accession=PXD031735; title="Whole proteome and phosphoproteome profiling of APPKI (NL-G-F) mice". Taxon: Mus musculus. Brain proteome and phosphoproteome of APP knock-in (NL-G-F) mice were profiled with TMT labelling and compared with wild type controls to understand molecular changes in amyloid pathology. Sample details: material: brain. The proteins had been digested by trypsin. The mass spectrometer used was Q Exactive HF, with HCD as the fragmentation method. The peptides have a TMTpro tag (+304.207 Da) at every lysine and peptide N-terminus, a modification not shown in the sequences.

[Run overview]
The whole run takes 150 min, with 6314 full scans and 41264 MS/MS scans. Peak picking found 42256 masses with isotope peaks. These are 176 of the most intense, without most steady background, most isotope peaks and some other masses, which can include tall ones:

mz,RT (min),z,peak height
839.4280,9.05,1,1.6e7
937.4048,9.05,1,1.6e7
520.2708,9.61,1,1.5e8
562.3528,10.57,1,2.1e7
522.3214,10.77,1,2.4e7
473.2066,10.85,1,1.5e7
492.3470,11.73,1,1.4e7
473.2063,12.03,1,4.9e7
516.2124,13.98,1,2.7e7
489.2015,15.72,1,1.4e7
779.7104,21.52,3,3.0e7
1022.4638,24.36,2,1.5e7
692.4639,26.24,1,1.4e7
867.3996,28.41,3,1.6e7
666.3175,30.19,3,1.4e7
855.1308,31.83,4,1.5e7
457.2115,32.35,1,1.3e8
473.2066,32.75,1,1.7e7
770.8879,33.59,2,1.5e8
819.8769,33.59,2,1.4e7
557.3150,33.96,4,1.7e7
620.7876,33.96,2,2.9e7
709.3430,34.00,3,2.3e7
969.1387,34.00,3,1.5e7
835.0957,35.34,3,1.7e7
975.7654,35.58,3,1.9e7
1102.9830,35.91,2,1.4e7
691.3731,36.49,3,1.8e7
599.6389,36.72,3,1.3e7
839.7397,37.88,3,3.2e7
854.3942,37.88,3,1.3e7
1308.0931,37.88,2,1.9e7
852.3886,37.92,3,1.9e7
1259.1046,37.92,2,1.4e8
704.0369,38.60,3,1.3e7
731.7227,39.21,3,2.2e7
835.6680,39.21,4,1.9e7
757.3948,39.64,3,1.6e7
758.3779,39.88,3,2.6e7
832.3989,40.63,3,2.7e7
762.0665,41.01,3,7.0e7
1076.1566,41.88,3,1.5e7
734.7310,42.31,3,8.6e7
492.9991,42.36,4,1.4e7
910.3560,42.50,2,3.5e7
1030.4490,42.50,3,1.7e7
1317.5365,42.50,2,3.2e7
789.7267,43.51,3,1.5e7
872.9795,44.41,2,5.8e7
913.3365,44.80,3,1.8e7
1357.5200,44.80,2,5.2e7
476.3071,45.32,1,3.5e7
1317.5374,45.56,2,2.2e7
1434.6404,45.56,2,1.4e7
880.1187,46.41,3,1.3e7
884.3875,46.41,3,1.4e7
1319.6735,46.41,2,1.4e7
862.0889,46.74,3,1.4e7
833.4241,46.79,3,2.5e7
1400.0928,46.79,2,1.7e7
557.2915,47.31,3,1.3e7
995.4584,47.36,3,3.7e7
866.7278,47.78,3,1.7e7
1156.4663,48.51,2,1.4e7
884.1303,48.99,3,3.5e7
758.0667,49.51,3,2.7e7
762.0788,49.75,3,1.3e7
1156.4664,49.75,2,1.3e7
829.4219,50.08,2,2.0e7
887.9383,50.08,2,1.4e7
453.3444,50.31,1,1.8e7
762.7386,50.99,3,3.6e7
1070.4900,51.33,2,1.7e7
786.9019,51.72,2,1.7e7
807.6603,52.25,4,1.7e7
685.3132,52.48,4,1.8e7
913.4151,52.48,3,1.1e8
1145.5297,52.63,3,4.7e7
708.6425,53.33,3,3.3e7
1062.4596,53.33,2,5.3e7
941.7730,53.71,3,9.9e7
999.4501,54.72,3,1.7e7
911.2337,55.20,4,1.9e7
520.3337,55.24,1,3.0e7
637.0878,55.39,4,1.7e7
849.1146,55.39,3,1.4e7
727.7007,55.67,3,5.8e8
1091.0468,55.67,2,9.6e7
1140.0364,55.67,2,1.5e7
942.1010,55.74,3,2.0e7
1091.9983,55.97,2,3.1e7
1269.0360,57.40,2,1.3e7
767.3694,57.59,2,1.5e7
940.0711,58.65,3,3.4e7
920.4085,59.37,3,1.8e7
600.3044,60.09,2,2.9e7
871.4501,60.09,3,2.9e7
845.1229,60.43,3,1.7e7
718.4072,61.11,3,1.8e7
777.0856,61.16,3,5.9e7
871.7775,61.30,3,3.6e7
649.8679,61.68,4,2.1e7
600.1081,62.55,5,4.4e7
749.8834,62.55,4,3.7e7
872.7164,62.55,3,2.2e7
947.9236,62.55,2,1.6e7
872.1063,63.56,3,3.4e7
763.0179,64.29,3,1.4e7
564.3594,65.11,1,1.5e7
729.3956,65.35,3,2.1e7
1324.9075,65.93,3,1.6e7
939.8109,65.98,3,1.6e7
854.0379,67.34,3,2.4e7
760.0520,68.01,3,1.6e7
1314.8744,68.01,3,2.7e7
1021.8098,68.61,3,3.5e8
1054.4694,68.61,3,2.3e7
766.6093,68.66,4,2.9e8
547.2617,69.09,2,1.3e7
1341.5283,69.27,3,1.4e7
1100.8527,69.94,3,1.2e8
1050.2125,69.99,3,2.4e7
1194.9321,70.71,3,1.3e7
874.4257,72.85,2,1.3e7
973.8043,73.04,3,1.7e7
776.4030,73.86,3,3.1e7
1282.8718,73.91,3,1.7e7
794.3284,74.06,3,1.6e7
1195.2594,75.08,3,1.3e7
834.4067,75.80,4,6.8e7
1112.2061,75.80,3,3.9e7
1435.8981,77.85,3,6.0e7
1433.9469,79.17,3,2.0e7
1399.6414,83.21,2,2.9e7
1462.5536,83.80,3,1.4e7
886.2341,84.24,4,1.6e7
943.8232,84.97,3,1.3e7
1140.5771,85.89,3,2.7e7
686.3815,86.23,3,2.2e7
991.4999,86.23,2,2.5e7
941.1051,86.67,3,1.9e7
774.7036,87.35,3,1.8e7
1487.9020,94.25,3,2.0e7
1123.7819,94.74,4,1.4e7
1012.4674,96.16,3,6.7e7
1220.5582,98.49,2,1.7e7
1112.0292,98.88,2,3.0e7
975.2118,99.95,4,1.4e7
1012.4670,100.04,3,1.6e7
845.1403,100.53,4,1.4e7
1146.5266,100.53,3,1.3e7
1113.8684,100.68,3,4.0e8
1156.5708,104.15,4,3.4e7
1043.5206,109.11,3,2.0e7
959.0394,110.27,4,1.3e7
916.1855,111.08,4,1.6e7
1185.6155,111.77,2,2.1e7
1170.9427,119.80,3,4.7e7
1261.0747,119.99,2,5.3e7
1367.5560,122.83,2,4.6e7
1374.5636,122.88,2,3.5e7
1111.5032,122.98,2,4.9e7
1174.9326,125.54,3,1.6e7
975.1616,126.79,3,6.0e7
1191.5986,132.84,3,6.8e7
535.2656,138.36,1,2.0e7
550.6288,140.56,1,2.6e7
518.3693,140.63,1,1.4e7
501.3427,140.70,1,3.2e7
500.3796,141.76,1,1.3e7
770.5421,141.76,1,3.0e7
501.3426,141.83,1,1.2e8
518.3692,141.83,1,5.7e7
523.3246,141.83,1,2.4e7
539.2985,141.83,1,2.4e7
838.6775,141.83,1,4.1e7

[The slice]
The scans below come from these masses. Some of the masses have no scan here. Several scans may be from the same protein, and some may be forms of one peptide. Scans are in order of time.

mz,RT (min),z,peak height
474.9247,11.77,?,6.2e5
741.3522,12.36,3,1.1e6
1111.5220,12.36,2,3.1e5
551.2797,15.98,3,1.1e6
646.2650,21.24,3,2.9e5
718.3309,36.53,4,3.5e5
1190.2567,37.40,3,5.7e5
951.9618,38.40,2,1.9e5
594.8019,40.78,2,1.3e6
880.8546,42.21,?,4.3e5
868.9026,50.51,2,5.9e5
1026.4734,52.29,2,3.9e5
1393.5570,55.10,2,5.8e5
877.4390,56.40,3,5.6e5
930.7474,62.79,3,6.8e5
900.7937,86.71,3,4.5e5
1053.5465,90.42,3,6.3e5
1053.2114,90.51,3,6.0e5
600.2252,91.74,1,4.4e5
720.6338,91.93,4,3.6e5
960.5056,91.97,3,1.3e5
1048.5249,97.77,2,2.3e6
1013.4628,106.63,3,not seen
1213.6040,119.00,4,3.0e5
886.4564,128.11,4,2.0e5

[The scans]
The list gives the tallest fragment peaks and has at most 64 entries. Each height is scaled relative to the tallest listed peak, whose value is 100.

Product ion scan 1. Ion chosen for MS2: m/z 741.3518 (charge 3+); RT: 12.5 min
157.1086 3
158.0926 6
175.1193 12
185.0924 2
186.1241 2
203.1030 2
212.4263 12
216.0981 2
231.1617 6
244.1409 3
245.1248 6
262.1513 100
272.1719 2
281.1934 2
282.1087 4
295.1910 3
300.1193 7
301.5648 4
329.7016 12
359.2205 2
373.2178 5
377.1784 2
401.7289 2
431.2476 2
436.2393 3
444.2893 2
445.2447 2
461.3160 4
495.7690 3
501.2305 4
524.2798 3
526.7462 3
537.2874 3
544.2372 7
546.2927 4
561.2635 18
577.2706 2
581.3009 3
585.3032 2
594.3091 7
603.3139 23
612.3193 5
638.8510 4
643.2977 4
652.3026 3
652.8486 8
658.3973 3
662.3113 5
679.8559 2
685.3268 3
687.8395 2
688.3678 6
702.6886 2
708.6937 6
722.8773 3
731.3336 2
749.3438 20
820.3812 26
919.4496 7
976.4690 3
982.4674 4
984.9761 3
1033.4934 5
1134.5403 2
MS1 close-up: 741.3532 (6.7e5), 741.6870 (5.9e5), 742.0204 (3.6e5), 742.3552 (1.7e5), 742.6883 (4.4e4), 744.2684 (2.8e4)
Peptide: RQS[Phospho]SGSTTNVASTPSDSR, very likely, 95%
From: a variant or close relative of CLIP-associating protein 1 (Clasp1, Q80TV8)
Peak annotations: y1-H2O = 157.1086, y1-NH3 = 158.0926, y1 = 175.1193, internal PS = 185.0924, internal TT = 203.1030, internal TN = 216.0981, b1++ = 231.1617, y2-H2O = 244.1409, y2-NH3 = 245.1248, y2 = 262.1513, internal PSD-H2O = 282.1087, b2++ = 295.1910, internal PSD = 300.1193, b3-H3PO4++ = 329.7016, b4-H3PO4++ = 373.2178, y3 = 377.1784, b5-H3PO4++ = 401.7289, b6-H3PO4++ = 445.2447, b1 = 461.3160, b7-H3PO4++ = 495.7690, y5-NH3 = 544.2372, b8-H3PO4++ = 546.2927, y5 = 561.2635, b9-H3PO4++ = 603.3139, b9-H2O++ = 643.2977, b9++ = 652.3026, b10-H3PO4++ = 652.8486, b3-H3PO4 = 658.3973, y6 = 662.3113, b11-H3PO4++ = 688.3678, parent-H3PO4+++ = 708.6937, y7-H2O = 731.3336, y7 = 749.3438, y8 = 820.3812, y9 = 919.4496, y10 = 1033.4934, y11 = 1134.5403

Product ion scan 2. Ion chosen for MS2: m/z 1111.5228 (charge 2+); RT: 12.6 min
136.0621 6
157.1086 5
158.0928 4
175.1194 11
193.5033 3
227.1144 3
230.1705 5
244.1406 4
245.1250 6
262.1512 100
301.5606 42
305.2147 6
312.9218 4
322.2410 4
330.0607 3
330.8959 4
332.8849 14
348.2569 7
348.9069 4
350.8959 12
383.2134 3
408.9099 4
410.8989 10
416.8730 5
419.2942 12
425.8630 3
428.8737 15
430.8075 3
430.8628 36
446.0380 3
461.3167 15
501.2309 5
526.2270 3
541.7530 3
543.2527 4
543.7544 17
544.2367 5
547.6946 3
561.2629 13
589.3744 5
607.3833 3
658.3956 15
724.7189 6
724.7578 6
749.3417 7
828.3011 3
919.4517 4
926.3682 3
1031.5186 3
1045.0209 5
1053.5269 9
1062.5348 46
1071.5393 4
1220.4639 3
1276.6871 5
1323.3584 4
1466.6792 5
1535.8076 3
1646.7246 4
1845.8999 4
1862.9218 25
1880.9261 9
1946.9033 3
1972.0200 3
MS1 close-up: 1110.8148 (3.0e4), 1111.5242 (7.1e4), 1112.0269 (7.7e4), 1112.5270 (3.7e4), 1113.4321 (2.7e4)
Same neutral mass as scan 1, in a different charge state and at about the same time. Recurring here: that scan's b1, y1, y2, y5, y7 and y9.
Peptide: RQS[Phospho]SGSTTNVASTPSDSR, very likely, 90%
From: a variant or close relative of CLIP-associating protein 1 (Clasp1, Q80TV8)
Peak annotations: y1-H2O = 157.1086, y1-NH3 = 158.0928, y1 = 175.1194, y2-H2O = 244.1406, y2-NH3 = 245.1250, y2 = 262.1512, cleaved tag = 305.2147, b1 = 461.3167, y5-H2O = 543.2527, y5-NH3 = 544.2367, y5 = 561.2629, b2 = 589.3744, b3-H3PO4 = 658.3956, y7 = 749.3417, y9 = 919.4517, parent-H3PO4++ = 1062.5348, y15 = 1466.6792, b16-H3PO4 = 1862.9218

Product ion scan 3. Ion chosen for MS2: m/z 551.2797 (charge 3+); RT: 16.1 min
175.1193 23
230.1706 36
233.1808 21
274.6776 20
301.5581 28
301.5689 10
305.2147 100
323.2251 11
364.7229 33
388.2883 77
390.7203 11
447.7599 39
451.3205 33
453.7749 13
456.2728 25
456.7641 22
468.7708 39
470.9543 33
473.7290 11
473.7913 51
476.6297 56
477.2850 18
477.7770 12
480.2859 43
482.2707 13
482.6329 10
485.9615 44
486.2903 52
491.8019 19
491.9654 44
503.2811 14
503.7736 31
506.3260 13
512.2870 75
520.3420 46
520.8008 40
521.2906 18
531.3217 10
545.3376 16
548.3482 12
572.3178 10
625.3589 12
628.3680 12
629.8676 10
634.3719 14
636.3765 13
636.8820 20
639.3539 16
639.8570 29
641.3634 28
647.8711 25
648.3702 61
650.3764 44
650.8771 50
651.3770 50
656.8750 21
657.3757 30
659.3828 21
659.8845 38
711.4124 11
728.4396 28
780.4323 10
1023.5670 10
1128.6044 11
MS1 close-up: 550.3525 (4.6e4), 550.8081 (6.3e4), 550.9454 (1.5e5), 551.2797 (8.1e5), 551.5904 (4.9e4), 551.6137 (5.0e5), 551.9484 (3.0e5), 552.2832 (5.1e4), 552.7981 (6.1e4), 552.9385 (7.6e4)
Peptide: SRYS[Phospho]RS[Phospho]K, very likely, 90%
From: Serine/arginine-rich splicing factor 2 (Srsf2, Q62093)
Peak annotations: b2++ = 274.6776, cleaved tag = 305.2147, b4-H3PO4++ = 390.7203, y1 = 451.3205, b5-H3PO4++ = 468.7708, y2-H3PO4 = 520.3420, b2-NH3 = 531.3217, b2 = 548.3482, b3 = 711.4124, b4-H3PO4 = 780.4323

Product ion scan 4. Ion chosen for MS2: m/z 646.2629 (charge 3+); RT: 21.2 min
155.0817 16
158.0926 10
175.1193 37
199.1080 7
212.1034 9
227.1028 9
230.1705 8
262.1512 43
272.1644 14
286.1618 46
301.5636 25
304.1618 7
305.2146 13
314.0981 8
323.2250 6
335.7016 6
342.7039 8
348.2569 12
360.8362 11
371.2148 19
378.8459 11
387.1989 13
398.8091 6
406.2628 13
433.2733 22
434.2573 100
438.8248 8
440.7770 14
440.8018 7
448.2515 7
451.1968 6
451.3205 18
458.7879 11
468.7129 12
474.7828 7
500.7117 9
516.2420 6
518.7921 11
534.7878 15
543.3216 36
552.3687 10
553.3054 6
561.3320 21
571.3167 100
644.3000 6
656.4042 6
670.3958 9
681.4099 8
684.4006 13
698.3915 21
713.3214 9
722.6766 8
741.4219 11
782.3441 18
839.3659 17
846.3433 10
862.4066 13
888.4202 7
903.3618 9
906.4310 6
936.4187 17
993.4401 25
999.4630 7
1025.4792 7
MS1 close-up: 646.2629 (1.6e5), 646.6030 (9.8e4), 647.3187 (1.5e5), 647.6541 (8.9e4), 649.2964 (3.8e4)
Peptide: EHLGPGS[Phospho]S[Phospho]QEM[Oxidation]ER, very likely, 90%
From: Secretogranin-2 (Scg2, Q03517)
Peak annotations: internal GP = 155.0817, y1-NH3 = 158.0926, y1 = 175.1193, internal GPG = 212.1034, b2++ = 286.1618, y2 = 304.1618, cleaved tag = 305.2146, b3++ = 342.7039, b4++ = 371.2148, y3-CH4SO = 387.1989, a1 = 406.2628, b1 = 434.2573, b6++ = 448.2515, y3 = 451.1968, y4-CH4SO = 516.2420, a2 = 543.3216, b2-H2O = 553.3054, b2 = 571.3167, y5-CH4SO = 644.3000, a3 = 656.4042, b3 = 684.4006, b4 = 741.4219

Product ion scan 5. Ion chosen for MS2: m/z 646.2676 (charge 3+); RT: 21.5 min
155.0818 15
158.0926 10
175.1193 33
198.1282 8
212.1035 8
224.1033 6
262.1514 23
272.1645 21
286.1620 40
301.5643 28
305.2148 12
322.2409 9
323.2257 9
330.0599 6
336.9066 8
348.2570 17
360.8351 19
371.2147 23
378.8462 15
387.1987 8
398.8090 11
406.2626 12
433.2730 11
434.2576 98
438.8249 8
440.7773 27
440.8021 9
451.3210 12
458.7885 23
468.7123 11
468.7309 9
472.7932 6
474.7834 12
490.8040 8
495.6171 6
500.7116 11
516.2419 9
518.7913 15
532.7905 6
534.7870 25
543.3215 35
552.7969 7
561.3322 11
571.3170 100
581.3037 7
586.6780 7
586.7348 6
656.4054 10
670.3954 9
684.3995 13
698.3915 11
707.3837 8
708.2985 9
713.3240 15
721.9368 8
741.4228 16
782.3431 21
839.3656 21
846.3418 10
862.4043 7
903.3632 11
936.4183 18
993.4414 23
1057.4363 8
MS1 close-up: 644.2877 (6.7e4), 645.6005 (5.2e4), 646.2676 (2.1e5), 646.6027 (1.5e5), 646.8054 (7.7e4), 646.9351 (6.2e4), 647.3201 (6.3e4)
The same precursor as scan 4 and at about the same time. The peaks in common include scan 4's b1, b2, b2++, b3, b4, b4++ and y1.
Peptide: EHLGPGS[Phospho]S[Phospho]QEM[Oxidation]ER, near certain, 99%
From: Secretogranin-2 (Scg2, Q03517)
Peak annotations: y1-NH3 = 158.0926, y1 = 175.1193, internal GPG = 212.1035, b2++ = 286.1620, cleaved tag = 305.2148, b4++ = 371.2147, y3-CH4SO = 387.1987, a1 = 406.2626, b1 = 434.2576, y4-CH4SO = 516.2419, a2 = 543.3215, b2 = 571.3170, a3 = 656.4054, b3 = 684.3995, y5 = 708.2985, b4 = 741.4228

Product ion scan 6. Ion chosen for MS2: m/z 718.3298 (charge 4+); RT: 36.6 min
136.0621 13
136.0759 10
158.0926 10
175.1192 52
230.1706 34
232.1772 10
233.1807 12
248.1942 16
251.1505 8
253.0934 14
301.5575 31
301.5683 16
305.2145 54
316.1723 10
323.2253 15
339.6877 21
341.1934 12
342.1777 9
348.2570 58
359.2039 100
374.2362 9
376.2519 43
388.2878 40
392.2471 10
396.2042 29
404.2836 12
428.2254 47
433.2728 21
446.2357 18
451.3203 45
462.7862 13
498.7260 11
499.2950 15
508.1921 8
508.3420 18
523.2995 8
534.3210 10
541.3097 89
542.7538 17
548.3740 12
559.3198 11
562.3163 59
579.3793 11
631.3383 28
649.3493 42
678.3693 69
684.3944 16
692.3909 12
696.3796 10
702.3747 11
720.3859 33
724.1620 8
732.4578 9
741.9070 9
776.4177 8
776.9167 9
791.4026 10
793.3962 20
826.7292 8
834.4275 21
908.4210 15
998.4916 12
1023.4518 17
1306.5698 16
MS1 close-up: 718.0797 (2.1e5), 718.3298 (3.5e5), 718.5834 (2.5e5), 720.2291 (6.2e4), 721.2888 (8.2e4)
Peptide: AGESANTKDS[Phospho]VDDN[Deamidated]HLS[Phospho]PSR isolated at M+1, very likely, 90%
From: Potassium voltage-gated channel subfamily B member 2 (Kcnb2, A6H8H5)
Peak annotations: y1-NH3 = 158.0926, y1 = 175.1192, internal HL = 251.1505, internal N[Deamidated]H = 253.0934, cleaved tag = 305.2145, y6-H3PO4++ = 339.6877, y3-H2O = 341.1934, y3-NH3 = 342.1777, a1 = 348.2570, y3 = 359.2039, b1 = 376.2519, y4-H3PO4 = 428.2254, b2 = 433.2728, y4-H2O = 508.1921, a3 = 534.3210, y5-H3PO4 = 541.3097, b3 = 562.3163, b4-H2O = 631.3383, b4 = 649.3493, y6-H3PO4 = 678.3693, b8++ = 684.3944, a5 = 692.3909, b5-H2O = 702.3747, b5 = 720.3859, b9++ = 741.9070, b10-H3PO4++ = 776.4177, b10-H3PO4++ isotope = 776.9167, y7-H3PO4 = 793.3962, b6 = 834.4275, y8-H3PO4 = 908.4210, b14-H3PO4++ = 998.4916, y9-H3PO4 = 1023.4518

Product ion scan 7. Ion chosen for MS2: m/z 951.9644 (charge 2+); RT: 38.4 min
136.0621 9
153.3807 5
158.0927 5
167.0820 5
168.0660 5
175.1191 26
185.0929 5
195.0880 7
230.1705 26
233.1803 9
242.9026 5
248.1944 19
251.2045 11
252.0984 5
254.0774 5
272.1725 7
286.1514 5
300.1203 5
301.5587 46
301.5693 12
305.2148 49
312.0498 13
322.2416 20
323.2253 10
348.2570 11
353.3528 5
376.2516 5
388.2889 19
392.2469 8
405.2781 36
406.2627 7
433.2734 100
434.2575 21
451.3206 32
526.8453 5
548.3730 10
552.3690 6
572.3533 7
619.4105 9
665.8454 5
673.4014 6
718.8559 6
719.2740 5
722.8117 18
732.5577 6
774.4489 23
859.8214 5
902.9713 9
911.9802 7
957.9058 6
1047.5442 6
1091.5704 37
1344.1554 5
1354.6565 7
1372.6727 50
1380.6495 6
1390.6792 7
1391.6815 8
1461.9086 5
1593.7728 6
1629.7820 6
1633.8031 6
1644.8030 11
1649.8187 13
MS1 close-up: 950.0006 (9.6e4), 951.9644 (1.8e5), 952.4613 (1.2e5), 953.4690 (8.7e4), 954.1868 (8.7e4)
Peptide: QPS[Phospho]DTSETTGLVQR, likely, 80%
From: Rho guanine nucleotide exchange factor 11 (Arhgef11, Q68FM7), if the peptide is right
Peak annotations: y1-NH3 = 158.0927, y1 = 175.1191, y2-NH3 = 286.1514, cleaved tag = 305.2148, a1 = 405.2781, b1 = 433.2734, y5 = 572.3533, y6 = 673.4014, y7 = 774.4489, parent-H3PO4++ = 902.9713, y10 = 1091.5704, y13-H3PO4 = 1372.6727

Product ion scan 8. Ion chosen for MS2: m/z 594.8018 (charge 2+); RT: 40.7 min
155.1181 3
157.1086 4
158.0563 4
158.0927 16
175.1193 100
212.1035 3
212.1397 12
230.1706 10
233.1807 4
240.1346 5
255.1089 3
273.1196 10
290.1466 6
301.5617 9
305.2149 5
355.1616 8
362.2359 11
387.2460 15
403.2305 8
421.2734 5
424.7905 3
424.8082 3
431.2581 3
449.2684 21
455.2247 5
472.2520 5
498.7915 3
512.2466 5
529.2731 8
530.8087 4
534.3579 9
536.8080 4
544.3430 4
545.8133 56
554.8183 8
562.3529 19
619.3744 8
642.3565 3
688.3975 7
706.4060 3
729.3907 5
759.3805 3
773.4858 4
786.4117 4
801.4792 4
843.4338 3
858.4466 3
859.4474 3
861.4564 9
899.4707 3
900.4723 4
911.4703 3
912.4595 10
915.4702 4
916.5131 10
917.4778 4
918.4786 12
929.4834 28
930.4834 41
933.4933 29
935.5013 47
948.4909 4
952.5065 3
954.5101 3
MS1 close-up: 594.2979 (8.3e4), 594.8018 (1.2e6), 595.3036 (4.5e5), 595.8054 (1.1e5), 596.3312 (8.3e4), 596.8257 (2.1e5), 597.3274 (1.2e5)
Peptide: GSLGS[Phospho]LDR, near certain, 99%
From: Splicing regulator ARVCF (Arvcf, P98203)
Peak annotations: y1-H2O = 157.1086, y1-NH3 = 158.0927, y1 = 175.1193, y2-NH3 = 273.1196, y2 = 290.1466, cleaved tag = 305.2149, b1 = 362.2359, y3 = 403.2305, a2 = 421.2734, b2-H2O = 431.2581, b2 = 449.2684, y4-H3PO4 = 472.2520, y5-H3PO4 = 529.2731, a3 = 534.3579, b3-H2O = 544.3430, parent-H3PO4++ = 545.8133, b3 = 562.3529, b4 = 619.3744, y6-H3PO4 = 642.3565, b5-H3PO4 = 688.3975, y7-H3PO4 = 729.3907, b6-H3PO4 = 801.4792, b7-H3PO4 = 916.5131

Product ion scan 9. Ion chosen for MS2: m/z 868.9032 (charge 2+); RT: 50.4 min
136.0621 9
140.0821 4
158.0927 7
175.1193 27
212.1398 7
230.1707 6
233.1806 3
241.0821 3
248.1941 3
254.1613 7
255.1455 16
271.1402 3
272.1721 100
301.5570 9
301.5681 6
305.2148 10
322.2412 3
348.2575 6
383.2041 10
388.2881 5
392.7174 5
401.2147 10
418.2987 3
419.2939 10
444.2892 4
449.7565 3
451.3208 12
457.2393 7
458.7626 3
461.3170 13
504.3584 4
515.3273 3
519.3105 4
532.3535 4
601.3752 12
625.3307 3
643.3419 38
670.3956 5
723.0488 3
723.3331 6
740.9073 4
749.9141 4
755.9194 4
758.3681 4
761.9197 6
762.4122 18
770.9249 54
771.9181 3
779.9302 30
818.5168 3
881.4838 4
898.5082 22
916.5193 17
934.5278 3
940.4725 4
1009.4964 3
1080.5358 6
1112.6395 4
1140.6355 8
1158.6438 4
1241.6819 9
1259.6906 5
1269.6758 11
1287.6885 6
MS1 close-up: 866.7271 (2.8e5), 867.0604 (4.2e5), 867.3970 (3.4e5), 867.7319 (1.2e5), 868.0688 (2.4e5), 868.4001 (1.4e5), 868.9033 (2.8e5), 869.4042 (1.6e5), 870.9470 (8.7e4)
Peptide: RAS[Phospho]S[Phospho]LDLEEPR, near certain, 99%
From: SH3 domain and tetratricopeptide repeats 1 (Sh3tc1, G3X9F6)
Peak annotations: y1-NH3 = 158.0927, y1 = 175.1193, y2-H2O = 254.1613, y2-NH3 = 255.1455, y2 = 272.1721, cleaved tag = 305.2148, y3-H2O = 383.2041, y3 = 401.2147, b1 = 461.3170, a2 = 504.3584, b2-NH3 = 515.3273, b2 = 532.3535, b3-H3PO4 = 601.3752, y5-H2O = 625.3307, y5 = 643.3419, y6 = 758.3681, y8-H3PO4 = 940.4725

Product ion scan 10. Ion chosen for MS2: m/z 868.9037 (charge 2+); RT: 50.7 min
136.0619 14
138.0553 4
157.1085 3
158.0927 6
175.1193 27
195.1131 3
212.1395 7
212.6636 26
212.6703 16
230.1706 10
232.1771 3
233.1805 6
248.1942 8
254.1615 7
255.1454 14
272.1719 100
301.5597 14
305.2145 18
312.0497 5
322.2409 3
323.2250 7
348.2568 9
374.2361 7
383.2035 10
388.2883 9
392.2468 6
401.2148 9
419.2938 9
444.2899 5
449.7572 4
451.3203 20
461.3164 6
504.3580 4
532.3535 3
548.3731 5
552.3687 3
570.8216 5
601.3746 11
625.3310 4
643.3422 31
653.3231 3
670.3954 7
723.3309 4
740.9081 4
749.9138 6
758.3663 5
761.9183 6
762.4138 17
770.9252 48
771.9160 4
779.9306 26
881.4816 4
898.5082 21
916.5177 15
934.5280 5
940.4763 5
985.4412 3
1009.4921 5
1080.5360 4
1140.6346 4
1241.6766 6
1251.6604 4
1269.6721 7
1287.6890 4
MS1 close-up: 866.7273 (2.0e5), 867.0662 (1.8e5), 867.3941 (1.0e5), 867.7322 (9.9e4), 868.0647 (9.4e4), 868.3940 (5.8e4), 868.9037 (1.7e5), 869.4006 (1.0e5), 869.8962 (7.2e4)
The same precursor as scan 9 and at about the same time. Recurring here: scan 9's b1, b2, y1, y2, y3, y5 and y6.
Peptide: RAS[Phospho]S[Phospho]LDLEEPR, near certain, 99%
From: SH3 domain and tetratricopeptide repeats 1 (Sh3tc1, G3X9F6)
Peak annotations: y1-H2O = 157.1085, y1-NH3 = 158.0927, y1 = 175.1193, y2-H2O = 254.1615, y2-NH3 = 255.1454, y2 = 272.1719, cleaved tag = 305.2145, y3-H2O = 383.2035, y3 = 401.2148, b1 = 461.3164, a2 = 504.3580, b2 = 532.3535, b3-H3PO4 = 601.3746, y5-H2O = 625.3310, y5 = 643.3422, y6 = 758.3663, y8-H3PO4 = 940.4763

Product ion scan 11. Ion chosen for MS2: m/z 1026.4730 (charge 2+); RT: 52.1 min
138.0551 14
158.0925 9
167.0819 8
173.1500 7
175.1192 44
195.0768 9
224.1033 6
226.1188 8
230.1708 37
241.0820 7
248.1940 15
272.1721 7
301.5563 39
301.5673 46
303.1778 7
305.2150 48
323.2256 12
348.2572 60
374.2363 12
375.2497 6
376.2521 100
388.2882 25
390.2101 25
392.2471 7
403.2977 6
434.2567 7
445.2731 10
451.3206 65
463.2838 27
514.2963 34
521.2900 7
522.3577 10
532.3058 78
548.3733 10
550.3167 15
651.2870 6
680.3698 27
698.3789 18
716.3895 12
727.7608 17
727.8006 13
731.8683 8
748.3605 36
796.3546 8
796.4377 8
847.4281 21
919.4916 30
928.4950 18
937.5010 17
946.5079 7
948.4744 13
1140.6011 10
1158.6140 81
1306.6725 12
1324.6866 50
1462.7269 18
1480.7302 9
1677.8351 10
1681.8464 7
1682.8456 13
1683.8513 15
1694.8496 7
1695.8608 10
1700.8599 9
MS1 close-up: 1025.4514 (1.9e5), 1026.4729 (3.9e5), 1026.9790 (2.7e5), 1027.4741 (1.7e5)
Peptide: ASS[Phospho]PS[Phospho]PLTVGTAESQR, near certain, 99%
From: mRNA-decapping enzyme 1A (Dcp1a, Q91YD3)
Peak annotations: y1-NH3 = 158.0925, y1 = 175.1192, y2 = 303.1778, cleaved tag = 305.2150, a1 = 348.2572, b1 = 376.2521, y3 = 390.2101, b2-H2O = 445.2731, b2 = 463.2838, b3-H3PO4 = 532.3058, y7 = 748.3605, b5-H3PO4 = 796.3546, y8 = 847.4281, y9 = 948.4744, y11-H2O = 1140.6011, y11 = 1158.6140, y13-H3PO4 = 1324.6866

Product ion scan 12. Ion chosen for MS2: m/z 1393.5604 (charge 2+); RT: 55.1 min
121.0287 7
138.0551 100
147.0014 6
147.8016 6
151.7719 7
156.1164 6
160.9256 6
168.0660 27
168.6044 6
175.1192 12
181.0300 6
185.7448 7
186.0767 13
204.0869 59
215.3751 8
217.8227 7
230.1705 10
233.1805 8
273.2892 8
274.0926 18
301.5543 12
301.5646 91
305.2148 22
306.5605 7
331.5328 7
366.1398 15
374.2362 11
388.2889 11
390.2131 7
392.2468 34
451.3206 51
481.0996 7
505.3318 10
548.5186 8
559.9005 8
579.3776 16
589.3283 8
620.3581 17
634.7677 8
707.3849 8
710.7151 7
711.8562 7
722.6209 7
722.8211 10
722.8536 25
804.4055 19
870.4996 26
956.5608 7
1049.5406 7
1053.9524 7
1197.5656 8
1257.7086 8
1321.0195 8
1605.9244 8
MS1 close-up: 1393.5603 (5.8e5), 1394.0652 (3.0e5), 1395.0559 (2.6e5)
Peptide: SLDS[Phospho]DES[Phospho]EDEDDDYQQK, very likely, 90%
From: 28 kDa heat- and acid-stable phosphoprotein (Pdap1, Q3UHX2)
Peak annotations: cleaved tag = 305.2148, b1 = 392.2468, y1 = 451.3206, b2 = 505.3318, y2 = 579.3776, b3 = 620.3581, b5-H3PO4 = 804.4055, y4 = 870.4996, y7-H2O = 1197.5656

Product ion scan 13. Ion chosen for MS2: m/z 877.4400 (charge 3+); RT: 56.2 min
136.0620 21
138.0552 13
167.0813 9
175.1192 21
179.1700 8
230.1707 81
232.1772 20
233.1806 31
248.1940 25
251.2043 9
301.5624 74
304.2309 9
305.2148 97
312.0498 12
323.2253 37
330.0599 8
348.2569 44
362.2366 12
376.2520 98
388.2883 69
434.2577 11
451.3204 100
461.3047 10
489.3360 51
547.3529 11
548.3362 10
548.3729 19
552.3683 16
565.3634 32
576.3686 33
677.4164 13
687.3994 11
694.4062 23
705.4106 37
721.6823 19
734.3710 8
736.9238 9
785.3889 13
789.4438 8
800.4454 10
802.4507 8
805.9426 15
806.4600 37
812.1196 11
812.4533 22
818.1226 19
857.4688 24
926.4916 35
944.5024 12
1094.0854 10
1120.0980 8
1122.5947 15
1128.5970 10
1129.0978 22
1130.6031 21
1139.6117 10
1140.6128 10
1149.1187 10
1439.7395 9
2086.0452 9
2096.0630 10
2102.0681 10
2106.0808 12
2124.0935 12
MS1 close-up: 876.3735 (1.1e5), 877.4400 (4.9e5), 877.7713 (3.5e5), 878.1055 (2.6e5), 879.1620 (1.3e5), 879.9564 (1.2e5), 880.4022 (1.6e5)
Peptide: ALSETSS[Phospho]NKS[Phospho]YENK, toss-up, 55%; else ALSETS[Phospho]SNKS[Phospho]YENK, long shot, 25%; else ALSETS[Phospho]S[Phospho]NKSYENK, long shot, 15%
Same sequence; the site is what is uncertain.
From: Potassium voltage-gated channel subfamily B member 2 (Kcnb2, A6H8H5)
Peak annotations, assuming the first: cleaved tag = 305.2148, a1 = 348.2569, b1 = 376.2520, y1 = 451.3204, b2 = 489.3360, y2-H2O = 547.3529, y2-NH3 = 548.3362, a3 = 548.3729, y2 = 565.3634, b3 = 576.3686, a4 = 677.4164, b4-H2O = 687.3994, y3 = 694.4062, b4 = 705.4106, y7-H3PO4++ = 736.9238, b5 = 806.4600, y4 = 857.4688, y5-H3PO4 = 926.4916, y6-NH3 = 1439.7395

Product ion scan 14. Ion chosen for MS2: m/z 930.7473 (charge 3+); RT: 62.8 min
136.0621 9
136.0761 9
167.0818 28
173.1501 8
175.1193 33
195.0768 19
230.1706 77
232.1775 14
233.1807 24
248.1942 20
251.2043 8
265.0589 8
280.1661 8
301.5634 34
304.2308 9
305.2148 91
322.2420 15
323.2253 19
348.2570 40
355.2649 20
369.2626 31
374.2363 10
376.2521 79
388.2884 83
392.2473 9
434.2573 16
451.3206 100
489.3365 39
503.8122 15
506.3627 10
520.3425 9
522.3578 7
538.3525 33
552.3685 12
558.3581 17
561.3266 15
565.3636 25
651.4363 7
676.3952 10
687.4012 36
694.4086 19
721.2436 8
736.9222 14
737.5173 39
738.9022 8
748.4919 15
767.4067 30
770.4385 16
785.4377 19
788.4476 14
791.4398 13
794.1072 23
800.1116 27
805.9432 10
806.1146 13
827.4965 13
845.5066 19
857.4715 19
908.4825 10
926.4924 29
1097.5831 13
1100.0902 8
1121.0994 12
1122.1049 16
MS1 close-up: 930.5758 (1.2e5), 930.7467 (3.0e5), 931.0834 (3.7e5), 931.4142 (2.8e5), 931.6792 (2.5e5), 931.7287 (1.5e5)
Peptide: ALS[Phospho]ETS[Phospho]S[Phospho]NKS[Phospho]YENK, likely, 75%; else ALSET[Phospho]S[Phospho]S[Phospho]NKS[Phospho]YENK, long shot, 15%
Same sequence; the site is what is uncertain.
From: Potassium voltage-gated channel subfamily B member 2 (Kcnb2, A6H8H5)
Peak annotations, assuming the first: immonium Y = 136.0761, cleaved tag = 305.2148, a1 = 348.2570, b1 = 376.2521, y1 = 451.3206, b2 = 489.3365, b3-H3PO4 = 558.3581, y2 = 565.3636, y3-H2O = 676.3952, b4-H3PO4 = 687.4012, y3 = 694.4086, y7-H3PO4++ = 736.9222, b5-H3PO4 = 788.4476, y4 = 857.4715, y5-H3PO4 = 926.4924

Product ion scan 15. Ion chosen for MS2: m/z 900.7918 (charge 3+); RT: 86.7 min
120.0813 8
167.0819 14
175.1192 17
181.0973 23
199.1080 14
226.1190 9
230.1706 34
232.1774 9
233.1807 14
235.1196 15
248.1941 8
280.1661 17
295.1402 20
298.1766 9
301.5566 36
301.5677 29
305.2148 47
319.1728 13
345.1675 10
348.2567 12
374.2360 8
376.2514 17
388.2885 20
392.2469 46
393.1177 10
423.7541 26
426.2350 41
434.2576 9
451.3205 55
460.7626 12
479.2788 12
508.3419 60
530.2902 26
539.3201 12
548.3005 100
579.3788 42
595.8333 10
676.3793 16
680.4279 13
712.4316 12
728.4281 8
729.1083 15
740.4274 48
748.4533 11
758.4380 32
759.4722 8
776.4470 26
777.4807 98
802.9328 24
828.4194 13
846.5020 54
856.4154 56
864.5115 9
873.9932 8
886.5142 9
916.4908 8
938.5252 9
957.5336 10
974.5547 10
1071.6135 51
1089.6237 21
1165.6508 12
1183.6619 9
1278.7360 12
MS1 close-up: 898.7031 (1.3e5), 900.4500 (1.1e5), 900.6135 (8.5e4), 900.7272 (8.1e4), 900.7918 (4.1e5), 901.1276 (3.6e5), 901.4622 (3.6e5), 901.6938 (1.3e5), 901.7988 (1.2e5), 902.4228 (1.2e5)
Peptide: SSS[Phospho]PLPTVQLHPQS[Phospho]PTAGK, near certain, 98%
From: Protocadherin 7 (Pcdh7, A0A0A6YY83)
Peak annotations: internal PT-H2O = 181.0973, internal PT = 199.1080, internal PQ = 226.1190, internal HP = 235.1196, internal PTV-H2O = 280.1661, internal PTV = 298.1766, cleaved tag = 305.2148, b1 = 392.2469, internal PQS[Phospho] = 393.1177, y6-H3PO4++ = 423.7541, internal PTVQ = 426.2350, y1 = 451.3205, b2 = 479.2788, y2 = 508.3419, internal PTVQL = 539.3201, b3-H3PO4 = 548.3005, y3 = 579.3788, internal PTVQLH = 676.3793, y4 = 680.4279, b5-H3PO4 = 758.4380, y5-H2O = 759.4722, y5 = 777.4807, a5 = 828.4194, y6-H3PO4 = 846.5020, b5 = 856.4154, y14-H3PO4++ = 873.9932, y7-H3PO4 = 974.5547, y8-H3PO4 = 1071.6135, b9-H3PO4 = 1183.6619

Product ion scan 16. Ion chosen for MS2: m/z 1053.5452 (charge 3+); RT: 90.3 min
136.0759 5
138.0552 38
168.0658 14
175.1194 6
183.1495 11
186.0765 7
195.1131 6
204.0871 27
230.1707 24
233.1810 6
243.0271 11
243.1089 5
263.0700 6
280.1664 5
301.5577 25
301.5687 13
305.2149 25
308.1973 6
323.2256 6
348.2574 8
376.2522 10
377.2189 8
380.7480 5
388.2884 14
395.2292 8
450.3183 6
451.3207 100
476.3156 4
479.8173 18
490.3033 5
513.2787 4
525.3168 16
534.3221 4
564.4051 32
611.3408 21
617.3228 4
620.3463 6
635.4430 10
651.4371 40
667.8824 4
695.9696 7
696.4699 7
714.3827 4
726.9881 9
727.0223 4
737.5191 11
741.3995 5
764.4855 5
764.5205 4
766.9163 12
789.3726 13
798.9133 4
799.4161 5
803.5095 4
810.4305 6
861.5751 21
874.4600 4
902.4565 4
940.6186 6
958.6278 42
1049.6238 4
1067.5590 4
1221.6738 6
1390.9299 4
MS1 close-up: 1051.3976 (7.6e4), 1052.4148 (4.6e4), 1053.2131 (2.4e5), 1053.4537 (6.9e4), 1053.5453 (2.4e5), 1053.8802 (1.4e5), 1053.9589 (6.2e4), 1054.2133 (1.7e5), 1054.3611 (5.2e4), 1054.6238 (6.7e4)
Peptide: KAGS[Phospho]DGDIM[Oxidation]DSSTETPPISIK isolated at M+1, near certain, 99%
From: Capping protein, Arp2/3 and myosin-I linker protein 2 (Carmil2, Q3V3V9)
Peak annotations: internal PP = 195.1131, internal M[Oxidation]D = 263.0700, cleaved tag = 305.2149, internal PPI = 308.1973, internal PPIS = 395.2292, y1 = 451.3207, y6++ = 479.8173, b5-H3PO4++ = 525.3168, y2 = 564.4051, b7-H3PO4++ = 611.3408, y3 = 651.4371, b8-H3PO4++ = 667.8824, b1 = 737.5191, b9-H3PO4++ = 741.3995, y4 = 764.5205, b10-H3PO4++ = 798.9133, b10-H3PO4++ isotope = 799.4161, y5 = 861.5751, y6-H2O = 940.6186, y6 = 958.6278, b5-H3PO4 = 1049.6238, b7-H3PO4 = 1221.6738

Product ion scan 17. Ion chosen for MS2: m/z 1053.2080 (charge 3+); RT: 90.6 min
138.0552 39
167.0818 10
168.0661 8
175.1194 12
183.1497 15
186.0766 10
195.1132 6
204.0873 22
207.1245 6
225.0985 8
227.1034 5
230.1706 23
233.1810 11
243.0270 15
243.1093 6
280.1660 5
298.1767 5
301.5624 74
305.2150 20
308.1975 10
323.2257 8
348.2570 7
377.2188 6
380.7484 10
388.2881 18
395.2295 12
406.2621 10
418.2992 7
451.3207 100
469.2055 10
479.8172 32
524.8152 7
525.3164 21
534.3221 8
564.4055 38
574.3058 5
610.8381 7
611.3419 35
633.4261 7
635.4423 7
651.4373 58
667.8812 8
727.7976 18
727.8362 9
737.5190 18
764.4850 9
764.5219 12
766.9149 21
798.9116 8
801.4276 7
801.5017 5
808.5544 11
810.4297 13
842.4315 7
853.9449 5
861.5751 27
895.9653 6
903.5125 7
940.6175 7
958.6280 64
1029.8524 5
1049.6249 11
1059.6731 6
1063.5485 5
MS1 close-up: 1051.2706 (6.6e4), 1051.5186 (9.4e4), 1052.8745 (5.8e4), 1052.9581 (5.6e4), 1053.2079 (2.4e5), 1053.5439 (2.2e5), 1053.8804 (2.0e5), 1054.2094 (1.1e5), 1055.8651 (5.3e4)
Peptide: KAGS[Phospho]DGDIM[Oxidation]DSSTETPPISIK, near certain, 99%
From: Capping protein, Arp2/3 and myosin-I linker protein 2 (Carmil2, Q3V3V9)
Peak annotations: internal PP = 195.1132, internal PIS-H2O = 280.1660, internal PIS = 298.1767, cleaved tag = 305.2150, internal PPI = 308.1975, internal PPIS = 395.2295, y1 = 451.3207, y6++ = 479.8172, b5-H3PO4++ = 525.3164, y2 = 564.4055, b5++ = 574.3058, b7-H3PO4++ = 611.3419, y3-H2O = 633.4261, y3 = 651.4373, b8-H3PO4++ = 667.8812, b1 = 737.5190, y4 = 764.5219, b10-H3PO4++ = 798.9116, b2 = 808.5544, b11-H3PO4++ = 842.4315, y5 = 861.5751, y6-H2O = 940.6175, y6 = 958.6280, b5-H3PO4 = 1049.6249, y7 = 1059.6731

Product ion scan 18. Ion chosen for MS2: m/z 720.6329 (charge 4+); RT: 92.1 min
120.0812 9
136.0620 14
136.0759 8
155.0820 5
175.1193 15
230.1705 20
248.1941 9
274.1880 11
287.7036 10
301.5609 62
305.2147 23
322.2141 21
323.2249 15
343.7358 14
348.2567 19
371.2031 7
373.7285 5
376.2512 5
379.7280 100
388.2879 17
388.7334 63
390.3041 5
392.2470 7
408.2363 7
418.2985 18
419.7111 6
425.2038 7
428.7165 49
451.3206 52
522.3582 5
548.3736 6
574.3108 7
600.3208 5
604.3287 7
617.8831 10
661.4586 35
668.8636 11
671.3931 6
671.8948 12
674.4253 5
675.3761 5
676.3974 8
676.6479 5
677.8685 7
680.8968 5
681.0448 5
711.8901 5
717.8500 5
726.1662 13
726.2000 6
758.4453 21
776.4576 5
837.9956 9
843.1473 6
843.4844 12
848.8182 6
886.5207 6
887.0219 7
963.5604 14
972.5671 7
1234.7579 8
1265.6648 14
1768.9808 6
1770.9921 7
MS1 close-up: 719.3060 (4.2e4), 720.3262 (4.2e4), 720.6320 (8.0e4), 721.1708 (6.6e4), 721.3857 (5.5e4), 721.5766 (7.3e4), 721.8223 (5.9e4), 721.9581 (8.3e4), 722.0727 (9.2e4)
Peptide: LRS[Phospho]DPGPPTEIPGPRPS[Phospho]PLK, near certain, 99%
From: FYVE, RhoGEF and PH domain-containing protein 1 (Fgd1, P52734)
Peak annotations: internal PG = 155.0820, b2++ = 287.7036, cleaved tag = 305.2147, b3-H3PO4++ = 322.2141, b3++ = 371.2031, b4-H3PO4++ = 379.7280, a1 = 390.3041, internal PGPR = 408.2363, b1 = 418.2985, b4-H2O++ = 419.7111, internal PPTE = 425.2038, b4++ = 428.7165, y1 = 451.3206, y9-H3PO4++ = 617.8831, y3 = 661.4586, b10-H3PO4++ = 668.8636, y10-H3PO4++ = 674.4253, b10++ = 717.8500, b4-H3PO4 = 758.4453, y13-H3PO4++ = 837.9956, y14-H3PO4++ = 886.5207, y14-H3PO4++ isotope = 887.0219, y16-H3PO4++ = 963.5604, y9-H3PO4 = 1234.7579

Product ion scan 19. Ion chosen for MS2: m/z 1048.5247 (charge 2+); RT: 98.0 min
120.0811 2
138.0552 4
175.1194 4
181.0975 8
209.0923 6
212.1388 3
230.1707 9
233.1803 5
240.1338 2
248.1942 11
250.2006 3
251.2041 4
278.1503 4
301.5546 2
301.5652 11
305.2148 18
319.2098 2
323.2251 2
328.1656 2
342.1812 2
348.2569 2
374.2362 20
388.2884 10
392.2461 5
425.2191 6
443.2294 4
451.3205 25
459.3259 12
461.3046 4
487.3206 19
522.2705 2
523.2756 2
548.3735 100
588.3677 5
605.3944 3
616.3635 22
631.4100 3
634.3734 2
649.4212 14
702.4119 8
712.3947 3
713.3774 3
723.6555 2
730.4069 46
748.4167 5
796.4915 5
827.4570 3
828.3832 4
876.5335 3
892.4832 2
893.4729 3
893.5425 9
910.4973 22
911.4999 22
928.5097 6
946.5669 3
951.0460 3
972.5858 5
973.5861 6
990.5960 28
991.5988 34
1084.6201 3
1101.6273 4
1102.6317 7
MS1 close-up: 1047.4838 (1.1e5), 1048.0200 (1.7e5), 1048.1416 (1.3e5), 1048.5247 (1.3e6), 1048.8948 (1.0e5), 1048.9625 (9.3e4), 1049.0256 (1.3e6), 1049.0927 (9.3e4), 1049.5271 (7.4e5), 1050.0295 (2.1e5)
Peptide: S[Phospho]LENPT[Phospho]PPFTPK, near certain, 99%
From: Rho guanine nucleotide exchange factor 11 (Arhgef11, Q68FM7)
Peak annotations: immonium F = 120.0811, cleaved tag = 305.2148, internal PPF = 342.1812, internal PPFT = 443.2294, y1 = 451.3205, b2-H3PO4 = 487.3206, y2 = 548.3735, b3-H3PO4 = 616.3635, y3-H2O = 631.4100, y3 = 649.4212, b4-H3PO4 = 730.4069, y4 = 796.4915, b5-H3PO4 = 827.4570, b4 = 828.3832, y5 = 893.5425, y6-H2O = 972.5858, y6-H2O isotope = 973.5861, y6 = 990.5960, y6 isotope = 991.5988

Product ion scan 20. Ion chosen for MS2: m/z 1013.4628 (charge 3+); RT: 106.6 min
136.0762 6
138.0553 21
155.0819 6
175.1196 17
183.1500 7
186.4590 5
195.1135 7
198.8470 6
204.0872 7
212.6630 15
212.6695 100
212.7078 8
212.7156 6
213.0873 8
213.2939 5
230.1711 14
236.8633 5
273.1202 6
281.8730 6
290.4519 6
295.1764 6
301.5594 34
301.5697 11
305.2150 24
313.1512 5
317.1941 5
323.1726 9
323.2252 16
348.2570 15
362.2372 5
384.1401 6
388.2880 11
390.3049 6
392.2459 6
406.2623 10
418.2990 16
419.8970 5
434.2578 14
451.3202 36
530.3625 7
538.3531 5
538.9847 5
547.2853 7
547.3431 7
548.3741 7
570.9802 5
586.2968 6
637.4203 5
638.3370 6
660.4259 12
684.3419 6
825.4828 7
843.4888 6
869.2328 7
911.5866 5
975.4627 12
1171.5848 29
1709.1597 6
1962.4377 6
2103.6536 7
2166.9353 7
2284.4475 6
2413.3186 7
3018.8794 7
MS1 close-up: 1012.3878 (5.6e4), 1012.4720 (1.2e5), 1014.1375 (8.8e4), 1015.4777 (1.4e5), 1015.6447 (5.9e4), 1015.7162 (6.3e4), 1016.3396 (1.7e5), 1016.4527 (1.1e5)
Peptide: ELLNS[Phospho]LGGESSGGTT[Phospho]PVGSFHTEAAR, long shot, 30%; else ELLNS[Phospho]LGGES[Phospho]SGGTTPVGSFHTEAAR, long shot, 15%; else ELLNS[Phospho]LGGESS[Phospho]GGTTPVGSFHTEAAR, long shot, 15%; else ELLNS[Phospho]LGGESSGGT[Phospho]TPVGSFHTEAAR, long shot, 5%
Same sequence; the site is what is uncertain.
From: Rho guanine nucleotide exchange factor 11 (Arhgef11, Q68FM7), if the peptide is right
Peak annotations, assuming the first: y1 = 175.1196, cleaved tag = 305.2150, y3 = 317.1941, a1 = 406.2623, b1 = 434.2578, y5 = 547.2853, b2 = 547.3431, y11++ = 586.2968, b3 = 660.4259, y6 = 684.3419, b5-H3PO4 = 843.4888, y9 = 975.4627, y11 = 1171.5848, y22-H3PO4 = 2166.9353

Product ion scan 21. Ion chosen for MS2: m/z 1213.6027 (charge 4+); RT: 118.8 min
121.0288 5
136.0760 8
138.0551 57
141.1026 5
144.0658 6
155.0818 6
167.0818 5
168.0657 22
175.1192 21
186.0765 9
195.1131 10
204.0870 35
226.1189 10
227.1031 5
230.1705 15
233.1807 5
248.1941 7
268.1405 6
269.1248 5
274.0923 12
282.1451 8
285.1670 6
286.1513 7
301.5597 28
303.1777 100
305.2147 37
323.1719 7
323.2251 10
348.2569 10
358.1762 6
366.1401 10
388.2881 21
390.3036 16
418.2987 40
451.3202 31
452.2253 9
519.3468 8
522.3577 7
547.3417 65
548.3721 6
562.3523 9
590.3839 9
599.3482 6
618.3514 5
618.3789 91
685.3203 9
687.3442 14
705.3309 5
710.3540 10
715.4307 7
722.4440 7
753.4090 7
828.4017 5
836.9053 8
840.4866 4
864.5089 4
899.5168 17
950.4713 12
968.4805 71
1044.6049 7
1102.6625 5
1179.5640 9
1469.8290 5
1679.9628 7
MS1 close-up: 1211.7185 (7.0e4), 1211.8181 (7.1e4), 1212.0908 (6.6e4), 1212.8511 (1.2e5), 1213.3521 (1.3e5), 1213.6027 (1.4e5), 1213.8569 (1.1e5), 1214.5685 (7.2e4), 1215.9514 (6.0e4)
Peptide: LEAPPSPS[Phospho]LGSGLGSKPLPPYPTEPSSPERS[Phospho]PPSPATDQR isolated at M+2, long shot, 35%; else LEAPPSPSLGSGLGSKPLPPYPTEPSS[Phospho]PERS[Phospho]PPSPATDQR isolated at M+2, long shot, 15%; else LEAPPSPSLGS[Phospho]GLGSKPLPPYPTEPSSPERS[Phospho]PPSPATDQR isolated at M+2, long shot, 5%
Same sequence; the site is what is uncertain.
From: Capping protein, Arp2/3 and myosin-I linker protein 2 (Carmil2, Q3V3V9), if the peptide is right
Peak annotations, assuming the first: immonium Y = 136.0760, y1 = 175.1192, internal PP = 195.1131, internal EP = 227.1031, internal PPS = 282.1451, y2-H2O = 285.1670, y2-NH3 = 286.1513, y2 = 303.1777, cleaved tag = 305.2147, internal PPY = 358.1762, a1 = 390.3036, b1 = 418.2987, a2 = 519.3468, b2 = 547.3417, a3 = 590.3839, b3 = 618.3789, internal PPYPTE = 685.3203, y6 = 687.3442, y13-H3PO4++ = 710.3540, b4 = 715.4307, b6 = 899.5168, y9-H2O = 950.4713, y9 = 968.4805

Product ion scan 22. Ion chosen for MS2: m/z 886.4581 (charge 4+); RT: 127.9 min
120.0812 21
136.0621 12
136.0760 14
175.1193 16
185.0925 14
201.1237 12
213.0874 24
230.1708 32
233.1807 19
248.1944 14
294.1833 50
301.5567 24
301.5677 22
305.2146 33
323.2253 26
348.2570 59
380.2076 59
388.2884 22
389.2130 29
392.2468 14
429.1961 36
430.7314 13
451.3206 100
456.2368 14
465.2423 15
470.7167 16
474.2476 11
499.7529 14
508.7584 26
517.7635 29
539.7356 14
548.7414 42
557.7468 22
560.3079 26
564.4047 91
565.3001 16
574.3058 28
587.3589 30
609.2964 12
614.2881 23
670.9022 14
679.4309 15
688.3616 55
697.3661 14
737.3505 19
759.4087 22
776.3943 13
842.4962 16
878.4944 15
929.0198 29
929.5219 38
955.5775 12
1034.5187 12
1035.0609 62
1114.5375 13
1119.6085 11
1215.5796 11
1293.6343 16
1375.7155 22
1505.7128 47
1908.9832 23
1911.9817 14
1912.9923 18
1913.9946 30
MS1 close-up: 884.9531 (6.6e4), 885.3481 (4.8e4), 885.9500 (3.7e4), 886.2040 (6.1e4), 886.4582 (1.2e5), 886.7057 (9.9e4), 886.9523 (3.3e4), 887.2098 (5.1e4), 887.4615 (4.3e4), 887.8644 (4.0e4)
Peptide: RGS[Phospho]GDTSSLIDPDTSLSELRDIYDLK isolated at M+1, near certain, 99%
From: Leucine-rich repeat flightless-interacting protein 2 (Lrrfip2, A0A668KLE1)
Peak annotations: immonium Y = 136.0760, internal DP-CO = 185.0925, internal SL = 201.1237, internal DP = 213.0874, b3-H3PO4++ = 294.1833, cleaved tag = 305.2146, b5-H3PO4++ = 380.2076, b5++ = 429.1961, b6-H3PO4++ = 430.7314, y1 = 451.3206, b6-H2O++ = 470.7167, b7-H3PO4++ = 474.2476, b8-H3PO4++ = 517.7635, b8-H2O++ = 557.7468, y2 = 564.4047, b9-H3PO4++ = 574.3058, b3-H3PO4 = 587.3589, b9-H2O++ = 614.2881, y3 = 679.4309, b11-H3PO4++ = 688.3616, b11++ = 737.3505, b5-H3PO4 = 759.4087, y4 = 842.4962, y12++ = 878.4944, y13++ = 929.0198, y13++ isotope = 929.5219, y5 = 955.5775, b8-H3PO4 = 1034.5187, y15++ = 1035.0609, b11-H3PO4 = 1375.7155

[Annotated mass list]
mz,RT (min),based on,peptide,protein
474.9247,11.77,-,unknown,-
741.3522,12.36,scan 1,RQS[Phospho]SGSTTNVASTPSDSR,a variant or close relative of Clasp1
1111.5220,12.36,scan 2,RQS[Phospho]SGSTTNVASTPSDSR,a variant or close relative of Clasp1
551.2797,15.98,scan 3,SRYS[Phospho]RS[Phospho]K,Srsf2
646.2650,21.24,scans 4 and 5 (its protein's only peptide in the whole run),EHLGPGS[Phospho]S[Phospho]QEM[Oxidation]ER,Scg2 (rests on one peptide)
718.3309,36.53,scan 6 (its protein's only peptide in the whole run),AGESANTKDS[Phospho]VDDN[Deamidated]HLS[Phospho]PSR isolated at M+1,Kcnb2 (rests on one peptide)
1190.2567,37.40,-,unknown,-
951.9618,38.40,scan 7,QPS[Phospho]DTSETTGLVQR (uncertain),"Arhgef11, if the peptide is right"
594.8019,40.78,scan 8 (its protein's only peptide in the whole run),GSLGS[Phospho]LDR,Arvcf (rests on one peptide)
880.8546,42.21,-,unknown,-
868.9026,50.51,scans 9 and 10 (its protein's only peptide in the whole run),RAS[Phospho]S[Phospho]LDLEEPR,Sh3tc1 (rests on one peptide)
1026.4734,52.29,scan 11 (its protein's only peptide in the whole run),ASS[Phospho]PS[Phospho]PLTVGTAESQR,Dcp1a (rests on one peptide)
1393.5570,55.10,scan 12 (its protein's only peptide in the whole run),SLDS[Phospho]DES[Phospho]EDEDDDYQQK,Pdap1 (rests on one peptide)
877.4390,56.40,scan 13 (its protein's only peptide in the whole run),ALSETSS[Phospho]NKS[Phospho]YENK (site uncertain),Kcnb2 (rests on one peptide)
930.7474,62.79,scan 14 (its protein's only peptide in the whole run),ALS[Phospho]ETS[Phospho]S[Phospho]NKS[Phospho]YENK (site uncertain),Kcnb2 (rests on one peptide)
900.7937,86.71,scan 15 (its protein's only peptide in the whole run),SSS[Phospho]PLPTVQLHPQS[Phospho]PTAGK,Pcdh7 (rests on one peptide)
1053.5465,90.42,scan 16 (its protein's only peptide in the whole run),KAGS[Phospho]DGDIM[Oxidation]DSSTETPPISIK isolated at M+1,Carmil2 (rests on one peptide)
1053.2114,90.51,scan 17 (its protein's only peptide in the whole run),KAGS[Phospho]DGDIM[Oxidation]DSSTETPPISIK,Carmil2 (rests on one peptide)
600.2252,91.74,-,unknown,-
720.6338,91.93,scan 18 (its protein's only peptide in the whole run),LRS[Phospho]DPGPPTEIPGPRPS[Phospho]PLK,Fgd1 (rests on one peptide)
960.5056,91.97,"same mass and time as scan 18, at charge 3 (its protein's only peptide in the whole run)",LRS[Phospho]DPGPPTEIPGPRPS[Phospho]PLK,Fgd1 (rests on one peptide)
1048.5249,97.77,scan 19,S[Phospho]LENPT[Phospho]PPFTPK,Arhgef11
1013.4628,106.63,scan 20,ELLNS[Phospho]LGGESSGGTT[Phospho]PVGSFHTEAAR (only a guess),"Arhgef11, if the peptide is right"
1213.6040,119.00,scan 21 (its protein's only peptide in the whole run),LEAPPSPS[Phospho]LGSGLGSKPLPPYPTEPSSPERS[Phospho]PPSPATDQR isolated at M+2 (only a guess),"Carmil2, if the peptide is right (rests on one peptide)"
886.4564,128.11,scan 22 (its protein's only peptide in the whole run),RGS[Phospho]GDTSSLIDPDTSLSELRDIYDLK isolated at M+1,Lrrfip2 (rests on one peptide)

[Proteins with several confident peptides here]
- Scans 6, 13 and 14: 2 peptides of Potassium voltage-gated channel subfamily B member 2 (Kcnb2, A6H8H5). These scans cover residues 472-491 and 498-511 of its 907 residues.